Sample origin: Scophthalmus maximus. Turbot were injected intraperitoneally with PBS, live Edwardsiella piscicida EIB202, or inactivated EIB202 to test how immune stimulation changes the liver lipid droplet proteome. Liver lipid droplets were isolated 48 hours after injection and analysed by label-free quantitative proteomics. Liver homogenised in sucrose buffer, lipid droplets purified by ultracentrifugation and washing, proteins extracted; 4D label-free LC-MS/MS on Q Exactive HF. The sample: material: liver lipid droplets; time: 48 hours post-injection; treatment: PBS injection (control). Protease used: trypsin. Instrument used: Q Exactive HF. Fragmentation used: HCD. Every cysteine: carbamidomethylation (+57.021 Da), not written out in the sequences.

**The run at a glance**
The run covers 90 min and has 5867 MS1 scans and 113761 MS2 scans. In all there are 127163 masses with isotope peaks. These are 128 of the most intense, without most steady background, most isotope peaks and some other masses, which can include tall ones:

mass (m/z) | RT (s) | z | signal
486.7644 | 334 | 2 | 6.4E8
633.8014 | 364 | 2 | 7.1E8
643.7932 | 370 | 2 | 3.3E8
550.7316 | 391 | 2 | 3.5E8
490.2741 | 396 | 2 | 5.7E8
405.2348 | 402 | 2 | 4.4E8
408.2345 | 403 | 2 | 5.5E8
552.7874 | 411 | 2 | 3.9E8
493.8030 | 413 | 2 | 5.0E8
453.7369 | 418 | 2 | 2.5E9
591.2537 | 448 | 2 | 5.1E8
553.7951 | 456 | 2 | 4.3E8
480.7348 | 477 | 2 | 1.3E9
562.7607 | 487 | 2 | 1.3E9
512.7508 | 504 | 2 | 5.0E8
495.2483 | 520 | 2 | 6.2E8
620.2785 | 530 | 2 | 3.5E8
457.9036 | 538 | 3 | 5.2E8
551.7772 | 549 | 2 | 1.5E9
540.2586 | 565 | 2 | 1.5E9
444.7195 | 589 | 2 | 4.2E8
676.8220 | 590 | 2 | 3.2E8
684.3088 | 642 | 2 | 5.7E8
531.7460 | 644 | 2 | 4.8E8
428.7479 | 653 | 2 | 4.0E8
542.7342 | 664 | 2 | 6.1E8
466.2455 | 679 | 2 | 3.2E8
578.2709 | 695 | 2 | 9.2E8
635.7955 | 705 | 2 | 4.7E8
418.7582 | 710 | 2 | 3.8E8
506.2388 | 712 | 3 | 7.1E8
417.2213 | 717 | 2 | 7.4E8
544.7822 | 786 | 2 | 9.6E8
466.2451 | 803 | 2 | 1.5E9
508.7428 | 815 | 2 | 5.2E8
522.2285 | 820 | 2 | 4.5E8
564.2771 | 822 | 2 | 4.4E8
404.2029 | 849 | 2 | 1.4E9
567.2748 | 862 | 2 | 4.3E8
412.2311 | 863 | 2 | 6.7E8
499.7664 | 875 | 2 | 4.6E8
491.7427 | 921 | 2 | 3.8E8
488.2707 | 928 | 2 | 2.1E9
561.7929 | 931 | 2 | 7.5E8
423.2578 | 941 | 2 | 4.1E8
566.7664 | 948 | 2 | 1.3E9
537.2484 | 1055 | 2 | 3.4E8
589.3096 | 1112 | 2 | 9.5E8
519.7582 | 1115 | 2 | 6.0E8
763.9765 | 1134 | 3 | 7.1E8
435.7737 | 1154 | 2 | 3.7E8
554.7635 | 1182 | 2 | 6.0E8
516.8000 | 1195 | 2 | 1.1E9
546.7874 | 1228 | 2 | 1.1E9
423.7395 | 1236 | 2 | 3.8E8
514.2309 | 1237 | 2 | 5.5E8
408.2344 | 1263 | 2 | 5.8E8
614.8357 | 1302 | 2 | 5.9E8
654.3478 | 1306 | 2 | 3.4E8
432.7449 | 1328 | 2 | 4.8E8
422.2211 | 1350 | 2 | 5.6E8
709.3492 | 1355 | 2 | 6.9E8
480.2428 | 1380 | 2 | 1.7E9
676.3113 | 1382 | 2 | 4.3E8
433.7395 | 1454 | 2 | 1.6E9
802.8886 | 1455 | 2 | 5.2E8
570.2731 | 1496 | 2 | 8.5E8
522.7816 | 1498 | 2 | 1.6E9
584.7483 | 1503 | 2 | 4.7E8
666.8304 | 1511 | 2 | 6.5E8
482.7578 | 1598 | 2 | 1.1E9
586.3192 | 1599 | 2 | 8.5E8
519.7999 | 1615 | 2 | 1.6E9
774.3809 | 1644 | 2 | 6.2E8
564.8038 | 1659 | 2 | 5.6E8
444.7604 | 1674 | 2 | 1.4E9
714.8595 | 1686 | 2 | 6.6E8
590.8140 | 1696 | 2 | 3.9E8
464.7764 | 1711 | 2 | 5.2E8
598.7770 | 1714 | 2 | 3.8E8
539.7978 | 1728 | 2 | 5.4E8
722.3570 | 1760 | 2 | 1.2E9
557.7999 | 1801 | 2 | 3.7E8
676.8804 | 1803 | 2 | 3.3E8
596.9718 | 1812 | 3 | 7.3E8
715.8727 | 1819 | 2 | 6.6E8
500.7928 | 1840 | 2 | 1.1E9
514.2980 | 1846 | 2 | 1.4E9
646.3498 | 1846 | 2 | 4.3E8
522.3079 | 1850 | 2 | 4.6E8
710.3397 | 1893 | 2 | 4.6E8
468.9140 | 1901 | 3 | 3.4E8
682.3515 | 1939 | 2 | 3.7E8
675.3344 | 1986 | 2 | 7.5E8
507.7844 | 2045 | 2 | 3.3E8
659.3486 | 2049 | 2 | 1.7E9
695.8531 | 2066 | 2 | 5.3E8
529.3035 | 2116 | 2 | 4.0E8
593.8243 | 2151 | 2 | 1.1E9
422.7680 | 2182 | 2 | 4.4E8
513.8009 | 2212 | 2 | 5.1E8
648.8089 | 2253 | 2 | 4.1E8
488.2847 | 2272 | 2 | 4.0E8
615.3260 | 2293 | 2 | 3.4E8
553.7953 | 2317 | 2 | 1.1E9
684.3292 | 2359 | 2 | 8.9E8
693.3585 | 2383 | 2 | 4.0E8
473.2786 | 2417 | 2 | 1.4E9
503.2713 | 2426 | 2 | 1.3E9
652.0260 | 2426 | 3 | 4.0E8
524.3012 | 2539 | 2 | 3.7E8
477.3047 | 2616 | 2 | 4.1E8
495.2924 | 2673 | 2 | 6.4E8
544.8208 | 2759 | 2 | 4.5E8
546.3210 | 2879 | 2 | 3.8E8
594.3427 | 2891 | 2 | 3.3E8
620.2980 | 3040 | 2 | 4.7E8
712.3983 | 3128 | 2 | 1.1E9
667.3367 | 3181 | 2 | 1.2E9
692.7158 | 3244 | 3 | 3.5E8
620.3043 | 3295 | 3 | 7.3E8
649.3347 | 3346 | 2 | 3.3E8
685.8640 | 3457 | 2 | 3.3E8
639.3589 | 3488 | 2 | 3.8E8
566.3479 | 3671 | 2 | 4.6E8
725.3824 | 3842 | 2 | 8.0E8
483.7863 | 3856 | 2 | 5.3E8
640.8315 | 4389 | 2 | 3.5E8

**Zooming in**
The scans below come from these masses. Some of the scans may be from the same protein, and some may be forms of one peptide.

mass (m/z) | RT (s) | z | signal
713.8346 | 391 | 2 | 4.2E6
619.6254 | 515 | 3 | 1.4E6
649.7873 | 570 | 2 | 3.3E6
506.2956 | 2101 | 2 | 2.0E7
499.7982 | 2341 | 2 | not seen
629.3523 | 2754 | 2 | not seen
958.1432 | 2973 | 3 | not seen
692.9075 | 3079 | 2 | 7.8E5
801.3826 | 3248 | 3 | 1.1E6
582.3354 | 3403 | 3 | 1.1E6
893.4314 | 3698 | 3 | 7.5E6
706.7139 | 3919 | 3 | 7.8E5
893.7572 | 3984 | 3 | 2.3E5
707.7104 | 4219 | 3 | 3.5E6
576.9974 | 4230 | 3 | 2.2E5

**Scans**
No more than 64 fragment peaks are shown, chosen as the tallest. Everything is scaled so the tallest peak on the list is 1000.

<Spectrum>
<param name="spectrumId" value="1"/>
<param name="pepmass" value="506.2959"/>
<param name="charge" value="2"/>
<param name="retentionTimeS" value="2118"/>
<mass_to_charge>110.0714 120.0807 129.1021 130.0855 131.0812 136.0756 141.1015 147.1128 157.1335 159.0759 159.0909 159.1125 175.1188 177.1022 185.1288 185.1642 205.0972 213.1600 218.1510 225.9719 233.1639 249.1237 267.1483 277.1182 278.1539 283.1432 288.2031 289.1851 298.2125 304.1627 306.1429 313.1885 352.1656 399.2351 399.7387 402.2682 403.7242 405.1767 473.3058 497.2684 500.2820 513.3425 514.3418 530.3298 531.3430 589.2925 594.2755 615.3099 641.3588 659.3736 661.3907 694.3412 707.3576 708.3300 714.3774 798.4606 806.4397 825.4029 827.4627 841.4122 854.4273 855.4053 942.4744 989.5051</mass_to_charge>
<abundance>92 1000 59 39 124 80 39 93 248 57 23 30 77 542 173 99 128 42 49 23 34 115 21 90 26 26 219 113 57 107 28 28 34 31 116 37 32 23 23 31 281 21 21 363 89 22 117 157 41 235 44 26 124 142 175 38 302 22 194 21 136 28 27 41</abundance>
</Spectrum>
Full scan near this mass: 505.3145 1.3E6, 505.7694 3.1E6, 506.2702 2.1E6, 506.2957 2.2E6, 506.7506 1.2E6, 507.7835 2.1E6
Fragment assignments: y1 +R 175.12 | y2 +I 288.20 | y4 +PD 500.28 | y5 +D 615.31 | y6 +V 714.38 | y7 +I 827.46 | b2 +AI 185.13 | b3 +I 298.21 | a2 157.13
Candidates: {"AIIVDPDIR": "almost certain, 99%"}
From: Fructose-1,6-bisphosphatase 1 (SMAX5B_013904, A0A2U9CIQ2)
Probable co-eluting peptide: GFFEGAIAAK (2+), giving y1 147.11 | b2 205.10 | y2 218.15 | y3 289.19 | b3 352.17 | y4 402.27 | y5 473.31 | y6 530.33 | y7 659.37 | y8 806.44

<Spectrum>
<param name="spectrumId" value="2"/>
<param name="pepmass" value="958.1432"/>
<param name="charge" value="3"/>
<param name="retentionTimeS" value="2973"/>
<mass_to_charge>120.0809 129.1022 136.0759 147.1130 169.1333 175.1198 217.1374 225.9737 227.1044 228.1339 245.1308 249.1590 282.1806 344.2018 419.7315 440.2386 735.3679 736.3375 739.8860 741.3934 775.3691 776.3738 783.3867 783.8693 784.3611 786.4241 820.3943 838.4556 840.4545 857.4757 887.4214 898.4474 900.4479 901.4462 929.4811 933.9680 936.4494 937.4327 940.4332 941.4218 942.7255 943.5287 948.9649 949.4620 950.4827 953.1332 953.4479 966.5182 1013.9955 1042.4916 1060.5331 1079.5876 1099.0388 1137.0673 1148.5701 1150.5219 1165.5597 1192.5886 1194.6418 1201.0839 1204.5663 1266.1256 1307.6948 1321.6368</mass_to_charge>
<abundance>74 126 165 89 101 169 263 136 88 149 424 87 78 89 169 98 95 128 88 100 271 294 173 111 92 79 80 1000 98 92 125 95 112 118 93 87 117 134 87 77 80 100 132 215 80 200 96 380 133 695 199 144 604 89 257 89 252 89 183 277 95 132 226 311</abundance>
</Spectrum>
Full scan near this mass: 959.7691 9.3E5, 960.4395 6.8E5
Fragment assignments: y1 +R 175.12 | y3 +HQ 440.24 | y6 +TSI 741.39 | y7 +P 838.46 | y7^2+ 419.73 | y8 +Q 966.52 | y9 +I 1079.59 | y10 +D 1194.64 | y11 +L 1307.69 | y16^2+ 898.45 | y17^2+ +T 948.96 | y21^2+ 1137.07 | y22^2+ +G 1165.56 | y23^2+ +A 1201.08 | b2 +IM 245.13 | b3 +V 344.20 | y23-17^2+ 1192.59 | a2 217.14 | y17^2+ isotope 949.46
Candidates: {"IMVQAGGM[+15.9949]ATTGSMNVLDIQPTSIHQR": "more likely than not, 75%", "IMVQAGGMATTGSM[+15.9949]NVLDIQPTSIHQR": "less likely, 25%"}
These differ only in where the modification sits.
From: Fructose-1,6-bisphosphatase 1 (SMAX5B_013904, A0A2U9CIQ2)

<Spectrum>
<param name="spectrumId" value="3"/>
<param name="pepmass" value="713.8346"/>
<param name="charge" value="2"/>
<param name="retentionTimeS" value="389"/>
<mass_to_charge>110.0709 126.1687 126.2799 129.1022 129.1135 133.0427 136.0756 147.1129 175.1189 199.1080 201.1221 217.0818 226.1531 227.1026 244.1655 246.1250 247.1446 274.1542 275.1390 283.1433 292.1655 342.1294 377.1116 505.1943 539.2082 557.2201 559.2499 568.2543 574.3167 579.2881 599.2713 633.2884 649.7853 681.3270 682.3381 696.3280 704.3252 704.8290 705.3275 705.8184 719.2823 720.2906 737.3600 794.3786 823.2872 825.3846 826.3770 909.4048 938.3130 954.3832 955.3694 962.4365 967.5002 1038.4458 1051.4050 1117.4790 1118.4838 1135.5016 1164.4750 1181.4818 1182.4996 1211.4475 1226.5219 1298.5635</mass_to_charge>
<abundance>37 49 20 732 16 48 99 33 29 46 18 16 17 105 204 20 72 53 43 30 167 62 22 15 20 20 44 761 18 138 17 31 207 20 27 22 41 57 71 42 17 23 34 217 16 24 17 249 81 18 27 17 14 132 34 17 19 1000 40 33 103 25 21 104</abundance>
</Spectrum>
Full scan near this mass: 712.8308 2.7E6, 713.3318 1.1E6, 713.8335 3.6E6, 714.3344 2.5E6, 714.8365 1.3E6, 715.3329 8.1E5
Fragment assignments: y1 +R 175.12 | y5 579.29 | y7 +SA 737.36 | y8 +G 794.38 | y9 +D 909.40 | y10 +E 1038.45 | y11 +P 1135.50 | y11^2+ 568.25 | y12 +Y 1298.56 | y12^2+ 649.79 | b2 +KY 292.17 | b5 +PED 633.29 | y11-17 1118.48 | y11-18^2+ 559.25 | b2-18 274.15 | b2-17 275.14 | precursor-18^2+ 704.83 | int PE-28 199.11 | int PE 227.10 | int PED 342.13 | int YPED 505.19 | int PEDGSA 557.22 | imm R 129.11 | imm Y 136.08 | precursor-18^2+ isotope 705.33
Candidates: {"KYPEDGSAPYGSR": "almost certain, 99%"}
From: Fructose-1,6-bisphosphatase 1 (SMAX5B_013904, A0A2U9CIQ2)
Probable co-eluting peptide: SECIDDDECER (2+), giving b2 217.08 | b3 377.11 | y6 823.29 | y7 938.31 | y8 1051.41

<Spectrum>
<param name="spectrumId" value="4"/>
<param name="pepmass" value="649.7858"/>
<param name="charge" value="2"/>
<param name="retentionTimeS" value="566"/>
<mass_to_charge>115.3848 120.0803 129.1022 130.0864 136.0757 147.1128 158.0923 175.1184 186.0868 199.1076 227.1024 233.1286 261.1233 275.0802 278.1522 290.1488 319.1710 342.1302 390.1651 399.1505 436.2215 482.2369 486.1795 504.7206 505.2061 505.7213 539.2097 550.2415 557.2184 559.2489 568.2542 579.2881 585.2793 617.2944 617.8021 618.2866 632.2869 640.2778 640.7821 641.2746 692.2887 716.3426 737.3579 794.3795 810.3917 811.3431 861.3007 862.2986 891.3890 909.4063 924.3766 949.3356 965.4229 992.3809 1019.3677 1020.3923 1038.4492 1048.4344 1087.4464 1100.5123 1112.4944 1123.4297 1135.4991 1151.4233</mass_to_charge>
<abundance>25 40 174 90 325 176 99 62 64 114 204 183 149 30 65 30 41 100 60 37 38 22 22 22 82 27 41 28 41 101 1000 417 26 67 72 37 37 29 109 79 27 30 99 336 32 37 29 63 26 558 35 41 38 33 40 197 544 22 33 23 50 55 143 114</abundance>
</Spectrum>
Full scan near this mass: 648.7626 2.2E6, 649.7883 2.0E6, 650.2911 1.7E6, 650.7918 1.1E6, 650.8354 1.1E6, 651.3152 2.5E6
Relative to scan 3, the neutral mass is about 128.10 Da lighter. Recurring here: scan 3's y1, y5, y7, y8, y9, y10, y11 and y11^2+.
Fragment assignments: y1 +R 175.12 | y3 +GS 319.17 | y4 +Y 482.24 | y5 +P 579.29 | y7 +SA 737.36 | y8 +G 794.38 | y9 +D 909.41 | y10 +E 1038.45 | y11 +P 1135.50 | y11^2+ 568.25 | b2 +YP 261.12 | b3 +E 390.17 | y1-17 158.09 | y9-18 891.39 | y11-18^2+ 559.25 | a2 233.13 | precursor-18^2+ 640.78 | precursor-17^2+ 641.27 | int PE-28 199.11 | int PE 227.10 | int PED 342.13 | int PEDG 399.15 | int PEDGS 486.18 | int PEDGSA 557.22 | imm Y 136.08
Candidates: {"YPEDGSAPYGSR": "almost certain, 99%"}
From: Fructose-1,6-bisphosphatase 1 (SMAX5B_013904, A0A2U9CIQ2)

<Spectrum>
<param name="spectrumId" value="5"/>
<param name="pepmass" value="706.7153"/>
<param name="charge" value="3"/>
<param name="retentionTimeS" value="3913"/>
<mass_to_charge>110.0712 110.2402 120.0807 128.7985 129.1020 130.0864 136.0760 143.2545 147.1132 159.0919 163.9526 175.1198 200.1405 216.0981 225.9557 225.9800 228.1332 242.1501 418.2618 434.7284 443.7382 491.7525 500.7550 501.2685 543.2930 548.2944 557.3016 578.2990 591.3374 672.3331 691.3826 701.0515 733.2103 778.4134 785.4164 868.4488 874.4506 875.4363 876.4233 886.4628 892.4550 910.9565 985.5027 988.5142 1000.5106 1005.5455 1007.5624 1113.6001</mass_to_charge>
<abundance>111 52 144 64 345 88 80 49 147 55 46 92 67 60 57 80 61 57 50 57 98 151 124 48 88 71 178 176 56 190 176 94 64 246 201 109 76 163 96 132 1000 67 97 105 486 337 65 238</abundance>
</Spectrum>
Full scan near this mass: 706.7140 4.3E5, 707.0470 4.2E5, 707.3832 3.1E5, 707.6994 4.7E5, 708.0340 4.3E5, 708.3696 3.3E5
Fragment assignments: y1 +K 147.11 | y4 +TAV 418.26 | y5 +C 578.30 | y6 +I 691.38 | y7 +S 778.41 | y8 +N 892.46 | y9 +L 1005.55 | b2 +KA 200.14 | b6 543.29 | b7 +E 672.33 | b8 +L 785.42 | b9 +T 886.46 | b9^2+ 443.74 | b10 +N 1000.51 | b10^2+ 500.76 | b11 +L 1113.60 | b11^2+ 557.30 | y1-18 129.10 | y1-17 130.09 | y8-18 874.45 | y8-17 875.44 | y9-17 988.51 | b9-18 868.45 | b9-18^2+ 434.73 | b10-18^2+ 491.75 | b11-18^2+ 548.29 | int TN 216.10 | int NL 228.13
Candidates: {"KAQGTGELTNLLNSICTAVK": "almost certain, 99%"}
From: Fructose-1,6-bisphosphatase 1 (SMAX5B_013904, A0A2U9CIQ2)

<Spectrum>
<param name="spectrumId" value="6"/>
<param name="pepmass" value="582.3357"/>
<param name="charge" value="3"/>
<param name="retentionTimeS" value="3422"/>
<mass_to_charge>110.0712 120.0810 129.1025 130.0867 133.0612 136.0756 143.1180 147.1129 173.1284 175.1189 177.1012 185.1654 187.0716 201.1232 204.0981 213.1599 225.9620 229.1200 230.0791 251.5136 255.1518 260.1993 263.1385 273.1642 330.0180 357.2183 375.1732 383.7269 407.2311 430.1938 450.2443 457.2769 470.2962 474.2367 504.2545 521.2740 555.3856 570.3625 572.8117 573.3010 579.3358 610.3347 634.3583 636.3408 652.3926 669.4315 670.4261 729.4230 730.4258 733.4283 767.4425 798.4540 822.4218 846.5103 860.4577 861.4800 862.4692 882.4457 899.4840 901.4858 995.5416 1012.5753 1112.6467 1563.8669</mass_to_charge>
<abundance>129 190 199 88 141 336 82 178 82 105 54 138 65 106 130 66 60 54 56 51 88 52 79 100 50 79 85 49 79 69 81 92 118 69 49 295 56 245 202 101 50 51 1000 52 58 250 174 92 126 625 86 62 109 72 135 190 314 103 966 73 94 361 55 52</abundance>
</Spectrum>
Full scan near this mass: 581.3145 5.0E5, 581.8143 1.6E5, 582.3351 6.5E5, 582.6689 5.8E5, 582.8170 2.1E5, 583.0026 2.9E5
Fragment assignments: y1 +K 147.11 | y2 +I 260.20 | y3 +M[+15.9949] 407.23 | y4 +N 521.27 | y5 +I 634.36 | y6 +V 733.43 | y7 +L 846.51 | b3 +KLD 357.22 | b4 +I 470.30 | b6 +LS 670.43 | b8 +ND 899.48 | b8^2+ 450.24 | b9 +L 1012.58 | y1-18 129.10 | y1-17 130.09 | y4-64 457.28 | y4-17 504.25 | y5-64 570.36 | y6-64 669.43 | y10-18^2+ 572.81 | y10-17^2+ 573.30 | b6-18 652.39 | b7-17 767.44 | b7-18^2+ 383.73 | b8-17 882.45 | b9-17 995.54 | int LS-28 173.13 | int LV-28 185.17 | int LS 201.12 | int LV 213.16 | int LD 229.12 | int ND 230.08 | int INM[+15.9949] 375.17 | int LSND 430.19 | int VINM[+15.9949] 474.24
Candidates: {"KLDILSNDLVINM[+15.9949]IK": "almost certain, 99%"}
From: Fructose-1,6-bisphosphatase 1 (SMAX5B_013904, A0A2U9CIQ2)

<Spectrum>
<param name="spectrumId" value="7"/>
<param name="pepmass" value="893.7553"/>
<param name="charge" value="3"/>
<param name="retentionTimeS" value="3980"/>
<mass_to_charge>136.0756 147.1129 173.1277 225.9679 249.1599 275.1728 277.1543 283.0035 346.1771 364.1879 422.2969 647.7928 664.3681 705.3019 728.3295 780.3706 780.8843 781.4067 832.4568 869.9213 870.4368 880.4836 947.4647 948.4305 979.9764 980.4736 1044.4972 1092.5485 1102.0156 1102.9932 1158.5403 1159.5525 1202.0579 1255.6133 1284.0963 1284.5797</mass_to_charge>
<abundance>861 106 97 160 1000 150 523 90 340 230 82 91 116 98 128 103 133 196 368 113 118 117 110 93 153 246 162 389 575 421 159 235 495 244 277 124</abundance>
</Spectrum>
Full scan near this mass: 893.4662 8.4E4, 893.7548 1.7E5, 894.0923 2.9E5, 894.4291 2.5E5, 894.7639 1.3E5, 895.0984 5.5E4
Fragment assignments: y1 +K 147.11 | y2 +Q 275.17 | y6 781.41 | y7 +V 880.48 | y9 +PD 1092.55 | y10 +Y 1255.61 | y14^2+ 869.92 | y16^2+ +GY 979.98 | y17^2+ +E 1044.50 | y18^2+ +N[+0.9840] 1102.02 | y19^2+ +L 1158.54 | y20^2+ +S 1202.06 | b2 +IY 277.15 | b3 +S 364.19 | b3-18 346.18 | a2 249.16 | imm Y 136.08 | y16^2+ isotope 980.47
Candidates: {"IYSLN[+0.9840]EGYAQHFYPDVTEYLQK": "almost certain, 98%"}
From: Fructose-1,6-bisphosphatase 1 (SMAX5B_013904, A0A2U9CIQ2)

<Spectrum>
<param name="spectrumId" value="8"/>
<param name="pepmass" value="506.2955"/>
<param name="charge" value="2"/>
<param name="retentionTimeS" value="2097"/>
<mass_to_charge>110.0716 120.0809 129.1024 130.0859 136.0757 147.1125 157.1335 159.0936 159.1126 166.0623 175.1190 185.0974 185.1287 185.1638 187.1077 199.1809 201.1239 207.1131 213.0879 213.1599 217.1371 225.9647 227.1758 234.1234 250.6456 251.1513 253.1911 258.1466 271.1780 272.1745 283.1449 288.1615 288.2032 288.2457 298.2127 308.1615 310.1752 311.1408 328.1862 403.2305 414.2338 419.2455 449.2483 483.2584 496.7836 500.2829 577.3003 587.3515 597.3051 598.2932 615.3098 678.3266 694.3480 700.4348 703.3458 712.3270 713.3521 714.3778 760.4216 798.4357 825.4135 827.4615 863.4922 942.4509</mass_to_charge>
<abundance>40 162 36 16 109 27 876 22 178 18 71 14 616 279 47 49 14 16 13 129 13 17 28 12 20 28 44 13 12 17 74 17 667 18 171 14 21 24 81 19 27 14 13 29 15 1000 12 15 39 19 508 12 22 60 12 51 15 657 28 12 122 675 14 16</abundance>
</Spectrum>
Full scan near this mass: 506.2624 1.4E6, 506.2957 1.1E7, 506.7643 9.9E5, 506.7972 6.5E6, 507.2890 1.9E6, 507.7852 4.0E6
Same precursor as scan 1 and at about the same time. Shared peaks include scan 1's b2, b3, y1, y2, y4, y5, y6 and y7.
Fragment assignments: y1 +R 175.12 | y2 +I 288.20 | y3 +D 403.23 | y4 +P 500.28 | y4^2+ 250.65 | y5 +D 615.31 | y5^2+ 308.16 | y6 +V 714.38 | y7 +I 827.46 | y7^2+ 414.23 | b2 +AI 185.13 | b3 +I 298.21 | y2-17 271.18 | y4-17 483.26 | y5-18 597.31 | a2 157.13 | int IV-28 185.16 | int II-28 199.18 | int DP 213.09 | int IV 213.16 | int II 227.18 | int IVD 328.19
Candidates: {"AIIVDPDIR": "almost certain, 99%"}
From: Fructose-1,6-bisphosphatase 1 (SMAX5B_013904, A0A2U9CIQ2)

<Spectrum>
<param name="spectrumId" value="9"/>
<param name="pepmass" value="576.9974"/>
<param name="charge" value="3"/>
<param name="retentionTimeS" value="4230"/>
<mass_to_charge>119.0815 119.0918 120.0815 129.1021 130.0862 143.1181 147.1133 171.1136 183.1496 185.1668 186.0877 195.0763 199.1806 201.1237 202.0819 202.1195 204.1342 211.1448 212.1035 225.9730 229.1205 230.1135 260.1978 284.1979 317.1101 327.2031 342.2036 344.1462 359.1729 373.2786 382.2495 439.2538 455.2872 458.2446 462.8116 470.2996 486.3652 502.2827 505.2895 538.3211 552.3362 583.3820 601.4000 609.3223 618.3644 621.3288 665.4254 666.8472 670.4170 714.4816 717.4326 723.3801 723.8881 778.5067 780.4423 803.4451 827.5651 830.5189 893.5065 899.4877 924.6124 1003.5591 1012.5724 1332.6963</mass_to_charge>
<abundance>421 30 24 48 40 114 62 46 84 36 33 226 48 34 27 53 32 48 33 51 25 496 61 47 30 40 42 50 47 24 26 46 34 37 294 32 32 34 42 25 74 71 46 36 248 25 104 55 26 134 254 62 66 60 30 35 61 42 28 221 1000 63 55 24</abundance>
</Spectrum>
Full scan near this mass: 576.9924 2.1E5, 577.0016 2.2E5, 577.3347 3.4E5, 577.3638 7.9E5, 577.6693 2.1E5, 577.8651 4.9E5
Relative to scan 6, the neutral mass is about 16.01 Da lighter. Recurring here: scan 6's b4, b6, b8, b9, y1 and y2.
Fragment assignments: y1 +K 147.11 | y2 +I 260.20 | y5 +INM 618.36 | y6 +V 717.43 | y7 +L 830.52 | b4 470.30 | b5 +L 583.38 | b6 +S 670.42 | b8 +ND 899.49 | b9 +L 1012.57 | y1-18 129.10 | y1-17 130.09 | int SND 317.11 | int VIN 327.20 | int LDI 342.20 | int INM 359.17 | int LDIL 455.29 | int VINM 458.24
Candidates: {"KLDILSNDLVINMIK": "highly likely, 90%"}
From: Fructose-1,6-bisphosphatase 1 (SMAX5B_013904, A0A2U9CIQ2)

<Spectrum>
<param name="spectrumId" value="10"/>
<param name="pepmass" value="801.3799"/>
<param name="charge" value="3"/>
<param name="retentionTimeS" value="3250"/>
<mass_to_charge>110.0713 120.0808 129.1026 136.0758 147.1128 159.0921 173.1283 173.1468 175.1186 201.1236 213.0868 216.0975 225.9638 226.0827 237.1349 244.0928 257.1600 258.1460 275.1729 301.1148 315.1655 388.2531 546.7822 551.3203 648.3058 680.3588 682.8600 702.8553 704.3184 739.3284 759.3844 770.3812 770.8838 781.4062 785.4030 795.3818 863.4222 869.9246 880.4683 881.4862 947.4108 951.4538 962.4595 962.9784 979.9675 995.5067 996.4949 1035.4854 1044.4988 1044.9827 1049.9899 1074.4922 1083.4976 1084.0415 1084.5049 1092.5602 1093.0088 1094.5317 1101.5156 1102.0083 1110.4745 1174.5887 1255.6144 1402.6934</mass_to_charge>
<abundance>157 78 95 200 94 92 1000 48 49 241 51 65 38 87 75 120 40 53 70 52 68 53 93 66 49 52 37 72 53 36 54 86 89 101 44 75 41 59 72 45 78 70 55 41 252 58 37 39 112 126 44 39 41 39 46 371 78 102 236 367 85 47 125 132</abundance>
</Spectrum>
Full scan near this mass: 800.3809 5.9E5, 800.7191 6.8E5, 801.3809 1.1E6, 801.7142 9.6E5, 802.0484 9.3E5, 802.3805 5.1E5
Compared with scan 7, the neutral mass is about 277.13 Da lighter. Shared peaks include that scan's y2, y6, y7, y9, y10, y14^2+, y16^2+ and y17^2+.
Fragment assignments: y1 +K 147.11 | y2 +Q 275.17 | y3 +L 388.25 | y4 +Y 551.32 | y5 +E 680.36 | y6 +T 781.41 | y7 +V 880.47 | y8 +D 995.51 | y9 +P 1092.56 | y9^2+ 546.78 | y10 +Y 1255.61 | y11 +F 1402.69 | y12^2+ +H 770.38 | y14^2+ +AQ 869.92 | y15^2+ +Y 951.45 | y16^2+ +G 979.97 | y17^2+ +E 1044.50 | y18^2+ +N 1101.52 | b2 +SL 201.12 | b3 +N 315.17 | b12^2+ 704.32 | y1-18 129.10 | y2-18 257.16 | y2-17 258.15 | y17-18^2+ 1035.49 | y18-17^2+ 1093.01 | a2 173.13 | precursor-18^3+ 795.38 | int PD 213.09 | int NE-28 216.10 | int NE-18 226.08 | int NE 244.09 | int NEG 301.11 | imm H 110.07 | imm F 120.08 | imm Y 136.08 | y12^2+ isotope 770.88 | y18^2+ isotope 1102.01
Candidates: {"SLNEGYAQHFYPDVTEYLQK": "almost certain, 99%"}
From: Fructose-1,6-bisphosphatase 1 (SMAX5B_013904, A0A2U9CIQ2)

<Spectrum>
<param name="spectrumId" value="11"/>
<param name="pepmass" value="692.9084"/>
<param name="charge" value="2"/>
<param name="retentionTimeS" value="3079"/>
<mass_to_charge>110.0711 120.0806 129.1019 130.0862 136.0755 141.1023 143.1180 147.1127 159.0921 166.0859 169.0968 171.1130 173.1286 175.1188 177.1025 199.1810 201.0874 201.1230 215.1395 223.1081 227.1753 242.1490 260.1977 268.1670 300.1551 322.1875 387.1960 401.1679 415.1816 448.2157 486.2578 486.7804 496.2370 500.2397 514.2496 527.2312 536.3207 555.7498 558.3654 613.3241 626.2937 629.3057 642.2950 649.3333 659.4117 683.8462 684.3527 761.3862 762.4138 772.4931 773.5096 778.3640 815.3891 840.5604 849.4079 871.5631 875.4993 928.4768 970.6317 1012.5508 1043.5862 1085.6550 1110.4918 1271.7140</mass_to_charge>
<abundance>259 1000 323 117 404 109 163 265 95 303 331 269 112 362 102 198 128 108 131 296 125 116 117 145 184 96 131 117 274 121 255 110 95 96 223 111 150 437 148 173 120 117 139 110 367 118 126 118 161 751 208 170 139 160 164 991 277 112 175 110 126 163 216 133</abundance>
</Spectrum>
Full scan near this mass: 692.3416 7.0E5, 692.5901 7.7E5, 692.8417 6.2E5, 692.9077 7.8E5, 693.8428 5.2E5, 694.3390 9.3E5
Fragment assignments: y1 +K 147.11 | y2 +L 260.20 | y5 +AQV 558.37 | y6 +T 659.41 | y7 +I 772.49 | y8 +V 871.56 | y9 +V 970.63 | y10 +D 1085.66 | y12 +GE 1271.71 | b2 +LG 171.11 | b3 +E 300.16 | b4 +D 415.18 | b5 +V 514.25 | b6 +V 613.32 | y1-18 129.10 | y1-17 130.09 | b5-18 496.24 | a2 143.12 | a5 486.26 | int GEDV 401.17
Candidates: {"LGEDVVITAQVLK": "almost certain, 99%"}
From: Acyl-coenzyme A thioesterase 13 (ACOT13, A0A8D3A6L3)
Probable co-eluting peptide: LAHLTPELPAVAEFSTAETM[+15.9949]GHSADR (4+), giving y1 175.12 | b3 322.19 | y4 448.22 | b5 536.32 | y6 642.30 | b7 762.41 | b8 875.50 | b10 1043.59

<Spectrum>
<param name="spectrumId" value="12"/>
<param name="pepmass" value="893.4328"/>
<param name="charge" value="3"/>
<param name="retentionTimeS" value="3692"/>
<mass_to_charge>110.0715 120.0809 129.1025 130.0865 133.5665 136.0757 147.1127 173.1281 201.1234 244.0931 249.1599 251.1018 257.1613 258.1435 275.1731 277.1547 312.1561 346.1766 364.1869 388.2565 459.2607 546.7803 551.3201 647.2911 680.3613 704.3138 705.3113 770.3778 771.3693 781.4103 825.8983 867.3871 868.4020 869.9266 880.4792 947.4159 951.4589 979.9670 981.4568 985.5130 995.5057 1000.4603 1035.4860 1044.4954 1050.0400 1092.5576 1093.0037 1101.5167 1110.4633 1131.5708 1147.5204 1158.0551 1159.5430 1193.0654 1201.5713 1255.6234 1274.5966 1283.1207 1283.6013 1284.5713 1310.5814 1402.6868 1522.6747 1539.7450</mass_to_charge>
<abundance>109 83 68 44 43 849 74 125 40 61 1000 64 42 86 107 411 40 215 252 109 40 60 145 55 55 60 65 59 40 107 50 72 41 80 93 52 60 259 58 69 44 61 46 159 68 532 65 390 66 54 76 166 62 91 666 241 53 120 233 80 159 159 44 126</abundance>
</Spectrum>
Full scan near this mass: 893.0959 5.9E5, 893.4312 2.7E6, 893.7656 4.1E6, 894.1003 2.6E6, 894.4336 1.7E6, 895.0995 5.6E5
Against scan 7, the neutral mass is about 0.97 Da lighter. The peaks in common include scan 7's y2, y6, y7, y9, y10, y14^2+, y16^2+ and y17^2+. Shifted by that mass, divided by the ion's charge: scan 7's y18^2+ to 1101.52, y19^2+ to 1158.06, y20^2+ to 1201.57.
Fragment assignments: y1 +K 147.11 | y2 +Q 275.17 | y3 +L 388.26 | y4 +Y 551.32 | y5 +E 680.36 | y6 +T 781.41 | y7 +V 880.48 | y8 +D 995.51 | y9 +P 1092.56 | y9^2+ 546.78 | y10 +Y 1255.62 | y11 +F 1402.69 | y12 +H 1539.75 | y12^2+ 770.38 | y14^2+ +AQ 869.93 | y15^2+ +Y 951.46 | y16^2+ +G 979.97 | y17^2+ +E 1044.50 | y18^2+ +N 1101.52 | y19^2+ +L 1158.06 | y20^2+ +S 1201.57 | b2 +IY 277.15 | b3 +S 364.19 | y1-18 129.10 | y1-17 130.09 | y2-18 257.16 | y2-17 258.14 | y13-17^2+ 825.90 | y17-18^2+ 1035.49 | y18-17^2+ 1093.00 | y20-17^2+ 1193.07 | y21-17^2+ 1274.60 | b3-18 346.18 | b4-18 459.26 | a2 249.16 | int SL-28 173.13 | int SL 201.12 | int NE 244.09 | int YS 251.10 | int PDV 312.16 | int PDVTEY 705.31 | imm H 110.07 | imm F 120.08 | imm Y 136.08
Candidates: {"IYSLNEGYAQHFYPDVTEYLQK": "almost certain, 99%"}
From: Fructose-1,6-bisphosphatase 1 (SMAX5B_013904, A0A2U9CIQ2)

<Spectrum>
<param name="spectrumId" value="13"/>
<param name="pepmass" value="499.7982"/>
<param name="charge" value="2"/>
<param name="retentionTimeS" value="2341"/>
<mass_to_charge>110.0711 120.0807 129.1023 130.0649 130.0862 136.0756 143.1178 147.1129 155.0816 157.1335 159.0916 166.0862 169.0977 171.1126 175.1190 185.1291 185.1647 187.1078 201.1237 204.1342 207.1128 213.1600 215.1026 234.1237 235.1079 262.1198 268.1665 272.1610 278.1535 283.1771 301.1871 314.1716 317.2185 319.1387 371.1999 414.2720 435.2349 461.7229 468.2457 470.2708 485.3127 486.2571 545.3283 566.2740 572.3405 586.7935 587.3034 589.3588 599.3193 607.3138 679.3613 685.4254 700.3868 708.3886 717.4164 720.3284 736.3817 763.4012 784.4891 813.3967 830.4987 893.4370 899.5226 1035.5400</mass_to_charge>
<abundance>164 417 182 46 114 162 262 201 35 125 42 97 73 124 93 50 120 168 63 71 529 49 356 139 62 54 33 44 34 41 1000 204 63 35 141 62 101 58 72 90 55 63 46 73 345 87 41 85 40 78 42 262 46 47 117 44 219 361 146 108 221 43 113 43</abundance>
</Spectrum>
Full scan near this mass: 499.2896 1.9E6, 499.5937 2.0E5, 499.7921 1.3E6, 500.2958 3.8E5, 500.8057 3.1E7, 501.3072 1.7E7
Fragment assignments: y1 +K 147.11 | y2 +G 204.13 | y3 +P 301.19 | y4 +I 414.27 | y5 +A 485.31 | y6 +S 572.34 | y7 +L 685.43 | y8 +V 784.49 | y9 +D 899.52 | b2 +VD 215.10 | b3 +V 314.17 | y1-18 129.10 | y1-17 130.09 | y3-18 283.18 | a2 187.11 | int IPG 268.17 | int LSA 272.16
Candidates: {"VDVLSAIPGK": "almost certain, 99%"}
From: Acyl-coenzyme A thioesterase 13 (ACOT13, A0A8D3A6L3)

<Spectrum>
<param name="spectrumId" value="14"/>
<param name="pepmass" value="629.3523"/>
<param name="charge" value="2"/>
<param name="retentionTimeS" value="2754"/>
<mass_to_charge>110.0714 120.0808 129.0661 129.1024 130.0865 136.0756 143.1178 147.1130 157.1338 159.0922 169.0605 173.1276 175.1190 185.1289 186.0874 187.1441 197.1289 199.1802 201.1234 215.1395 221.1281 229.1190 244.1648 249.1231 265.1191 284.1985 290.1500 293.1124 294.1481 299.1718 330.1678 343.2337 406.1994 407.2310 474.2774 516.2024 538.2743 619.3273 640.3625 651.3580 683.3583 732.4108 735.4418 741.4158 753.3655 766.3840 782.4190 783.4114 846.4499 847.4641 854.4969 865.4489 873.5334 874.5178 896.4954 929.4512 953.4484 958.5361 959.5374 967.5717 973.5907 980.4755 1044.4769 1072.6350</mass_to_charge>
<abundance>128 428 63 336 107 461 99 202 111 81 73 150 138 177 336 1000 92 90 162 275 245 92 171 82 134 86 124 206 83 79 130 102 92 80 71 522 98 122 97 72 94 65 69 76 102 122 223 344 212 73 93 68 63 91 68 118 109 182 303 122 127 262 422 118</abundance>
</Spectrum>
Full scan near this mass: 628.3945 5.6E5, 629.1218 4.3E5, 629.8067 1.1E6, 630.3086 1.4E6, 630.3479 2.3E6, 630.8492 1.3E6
Fragment assignments: y1 +K 147.11 | y5 619.33 | y6 +L 732.41 | y7 +N 846.45 | y8 +L 959.54 | y9 +I 1072.64 | b2 +GQ 186.09 | b3 +I 299.17 | y1-18 129.10 | y1-17 130.09 | b2-17 169.06
Candidates: {"GQILNLCQALK": "almost certain, 99%"}
From: Phosphatidylinositol 4-kinase type 2 (pi4k2a, A0A8D2ZQJ6)
Probable co-eluting peptide: TLDYDIMLM[+15.9949]K (2+), giving b2 215.14 | y2 294.15 | b3 330.17 | y3 407.23 | y4 538.27 | y5 651.36 | y6 766.38 | y7 929.45 | y8 1044.48

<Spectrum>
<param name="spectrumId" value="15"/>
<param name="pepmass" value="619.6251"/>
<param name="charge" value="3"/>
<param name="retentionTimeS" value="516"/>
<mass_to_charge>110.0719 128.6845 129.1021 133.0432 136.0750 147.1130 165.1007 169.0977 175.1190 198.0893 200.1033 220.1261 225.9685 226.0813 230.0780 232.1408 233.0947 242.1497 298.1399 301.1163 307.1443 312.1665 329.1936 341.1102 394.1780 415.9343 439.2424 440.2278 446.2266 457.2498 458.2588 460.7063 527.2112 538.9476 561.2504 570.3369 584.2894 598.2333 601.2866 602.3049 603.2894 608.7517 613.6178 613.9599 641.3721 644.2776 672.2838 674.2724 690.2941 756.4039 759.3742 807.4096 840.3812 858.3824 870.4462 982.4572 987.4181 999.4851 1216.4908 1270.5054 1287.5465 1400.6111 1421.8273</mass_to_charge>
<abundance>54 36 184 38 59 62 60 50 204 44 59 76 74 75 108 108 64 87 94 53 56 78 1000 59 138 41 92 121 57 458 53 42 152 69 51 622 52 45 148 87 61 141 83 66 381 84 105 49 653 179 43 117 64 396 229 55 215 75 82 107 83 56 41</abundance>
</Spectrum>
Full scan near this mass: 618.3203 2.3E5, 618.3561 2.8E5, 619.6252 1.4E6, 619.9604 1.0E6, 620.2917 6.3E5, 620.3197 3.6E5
Fragment assignments: y1 +R 175.12 | y2 +G 232.14 | y3 +P 329.19 | y3^2+ 165.10 | y4 +Q 457.25 | y5 +L 570.34 | y6 +A 641.37 | y7 +D 756.40 | y8 +N 870.45 | y9 +E 999.49 | y11^2+ +PA 584.29 | b4 446.23 | b5 +D 561.25 | b6 +E 690.29 | b7^2+ +P 394.18 | b8 +A 858.38 | b9 +E 987.42 | b11 +ND 1216.49 | b11^2+ 608.75 | b12 +A 1287.55 | b12^2+ 644.28 | b13 +L 1400.61 | y3-17 312.17 | y4-18 439.24 | y4-17 440.23 | y9-17 982.46 | b6-18 672.28 | b8-18 840.38 | b12-17 1270.51 | precursor-18^3+ 613.62 | precursor-17^3+ 613.96 | int PA 169.10 | int ND 230.08 | int LQ 242.15 | int EPA 298.14 | int NDA 301.12 | int PAEND 527.21
Candidates: {"KTTDDEPAENDALQPGR": "almost certain, 99%"}
From: Fructose-1,6-bisphosphatase 1 (SMAX5B_013904, A0A2U9CIQ2)

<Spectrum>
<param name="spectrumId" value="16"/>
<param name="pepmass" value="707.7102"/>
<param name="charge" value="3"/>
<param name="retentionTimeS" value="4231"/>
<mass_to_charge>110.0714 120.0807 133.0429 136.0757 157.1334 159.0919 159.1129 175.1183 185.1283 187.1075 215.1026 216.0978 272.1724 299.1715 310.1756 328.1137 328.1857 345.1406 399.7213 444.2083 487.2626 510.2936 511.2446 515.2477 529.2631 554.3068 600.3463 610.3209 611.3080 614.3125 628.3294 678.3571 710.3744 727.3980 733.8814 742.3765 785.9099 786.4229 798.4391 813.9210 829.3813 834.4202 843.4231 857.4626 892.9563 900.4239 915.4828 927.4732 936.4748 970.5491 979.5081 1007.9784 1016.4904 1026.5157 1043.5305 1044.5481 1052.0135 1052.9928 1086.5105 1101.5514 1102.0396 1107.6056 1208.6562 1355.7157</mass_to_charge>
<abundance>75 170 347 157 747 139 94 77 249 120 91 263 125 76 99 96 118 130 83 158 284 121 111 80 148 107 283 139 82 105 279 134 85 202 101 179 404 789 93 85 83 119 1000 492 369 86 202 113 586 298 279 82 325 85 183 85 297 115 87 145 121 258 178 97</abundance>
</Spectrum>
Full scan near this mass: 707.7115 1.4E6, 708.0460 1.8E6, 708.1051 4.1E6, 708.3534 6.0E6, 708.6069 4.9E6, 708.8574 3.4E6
Fragment assignments: y2 +YK 310.18 | y4 +SI 510.29 | y7 +EYI 915.48 | y8 +Q 1043.53 | b10 979.51 | y8-17 1026.52 | imm Y 136.08
Candidates: {"VPVVLGSPDDVQEYISIYK": "highly likely, 90%"}
From: Fructose-1,6-bisphosphatase 1 (SMAX5B_013904, A0A2U9CIQ2)
Probable co-eluting peptide: AINTEVVACSVDSQFTHLAWINTPR (4+), giving y1 175.12 | b2 185.13 | y2 272.17 | b3 299.17 | y4 487.26 | b5 529.26 | y5 600.35 | b6 628.33 | b7 727.40 | y6 786.42 | b8 798.44 | y7 857.46 | y8 970.55 | y9 1107.61 | y10 1208.66 | y11 1355.72

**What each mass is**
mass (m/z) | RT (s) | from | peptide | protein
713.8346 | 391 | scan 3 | KYPEDGSAPYGSR | Fructose-1,6-bisphosphatase 1 (A0A2U9CIQ2)
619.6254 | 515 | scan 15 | KTTDDEPAENDALQPGR | Fructose-1,6-bisphosphatase 1 (A0A2U9CIQ2)
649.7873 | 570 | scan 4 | YPEDGSAPYGSR | Fructose-1,6-bisphosphatase 1 (A0A2U9CIQ2)
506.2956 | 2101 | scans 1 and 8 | AIIVDPDIR | Fructose-1,6-bisphosphatase 1 (A0A2U9CIQ2)
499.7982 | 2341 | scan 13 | VDVLSAIPGK | ACOT13
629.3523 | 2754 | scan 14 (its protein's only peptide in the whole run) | GQILNLCQALK | pi4k2a (rests on one peptide)
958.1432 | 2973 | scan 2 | IMVQAGGM[+15.9949]ATTGSMNVLDIQPTSIHQR (site uncertain) | Fructose-1,6-bisphosphatase 1 (A0A2U9CIQ2)
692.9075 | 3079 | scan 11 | LGEDVVITAQVLK | ACOT13
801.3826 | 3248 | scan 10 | SLNEGYAQHFYPDVTEYLQK | Fructose-1,6-bisphosphatase 1 (A0A2U9CIQ2)
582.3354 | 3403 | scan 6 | KLDILSNDLVINM[+15.9949]IK | Fructose-1,6-bisphosphatase 1 (A0A2U9CIQ2)
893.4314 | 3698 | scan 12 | IYSLNEGYAQHFYPDVTEYLQK | Fructose-1,6-bisphosphatase 1 (A0A2U9CIQ2)
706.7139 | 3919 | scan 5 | KAQGTGELTNLLNSICTAVK | Fructose-1,6-bisphosphatase 1 (A0A2U9CIQ2)
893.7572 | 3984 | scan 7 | IYSLN[+0.9840]EGYAQHFYPDVTEYLQK | Fructose-1,6-bisphosphatase 1 (A0A2U9CIQ2)
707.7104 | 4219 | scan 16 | VPVVLGSPDDVQEYISIYK | Fructose-1,6-bisphosphatase 1 (A0A2U9CIQ2)
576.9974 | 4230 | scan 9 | KLDILSNDLVINMIK | Fructose-1,6-bisphosphatase 1 (A0A2U9CIQ2)

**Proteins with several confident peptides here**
- Scans 1, 2, 3, 4, 5, 6, 7, 8, 9, 10, 12, 15 and 16: 10 peptides of Fructose-1,6-bisphosphatase 1 (SMAX5B_013904, A0A2U9CIQ2). These scans cover residues 50-69, 99-113, 129-137, 168-184, 235-256, 258-270 and 314-359 of its 363 residues.
- Scans 11 and 13: 2 peptides of Acyl-coenzyme A thioesterase 13 (ACOT13, A0A8D3A6L3). These scans cover residues 37-46 and 105-117 of its 150 residues.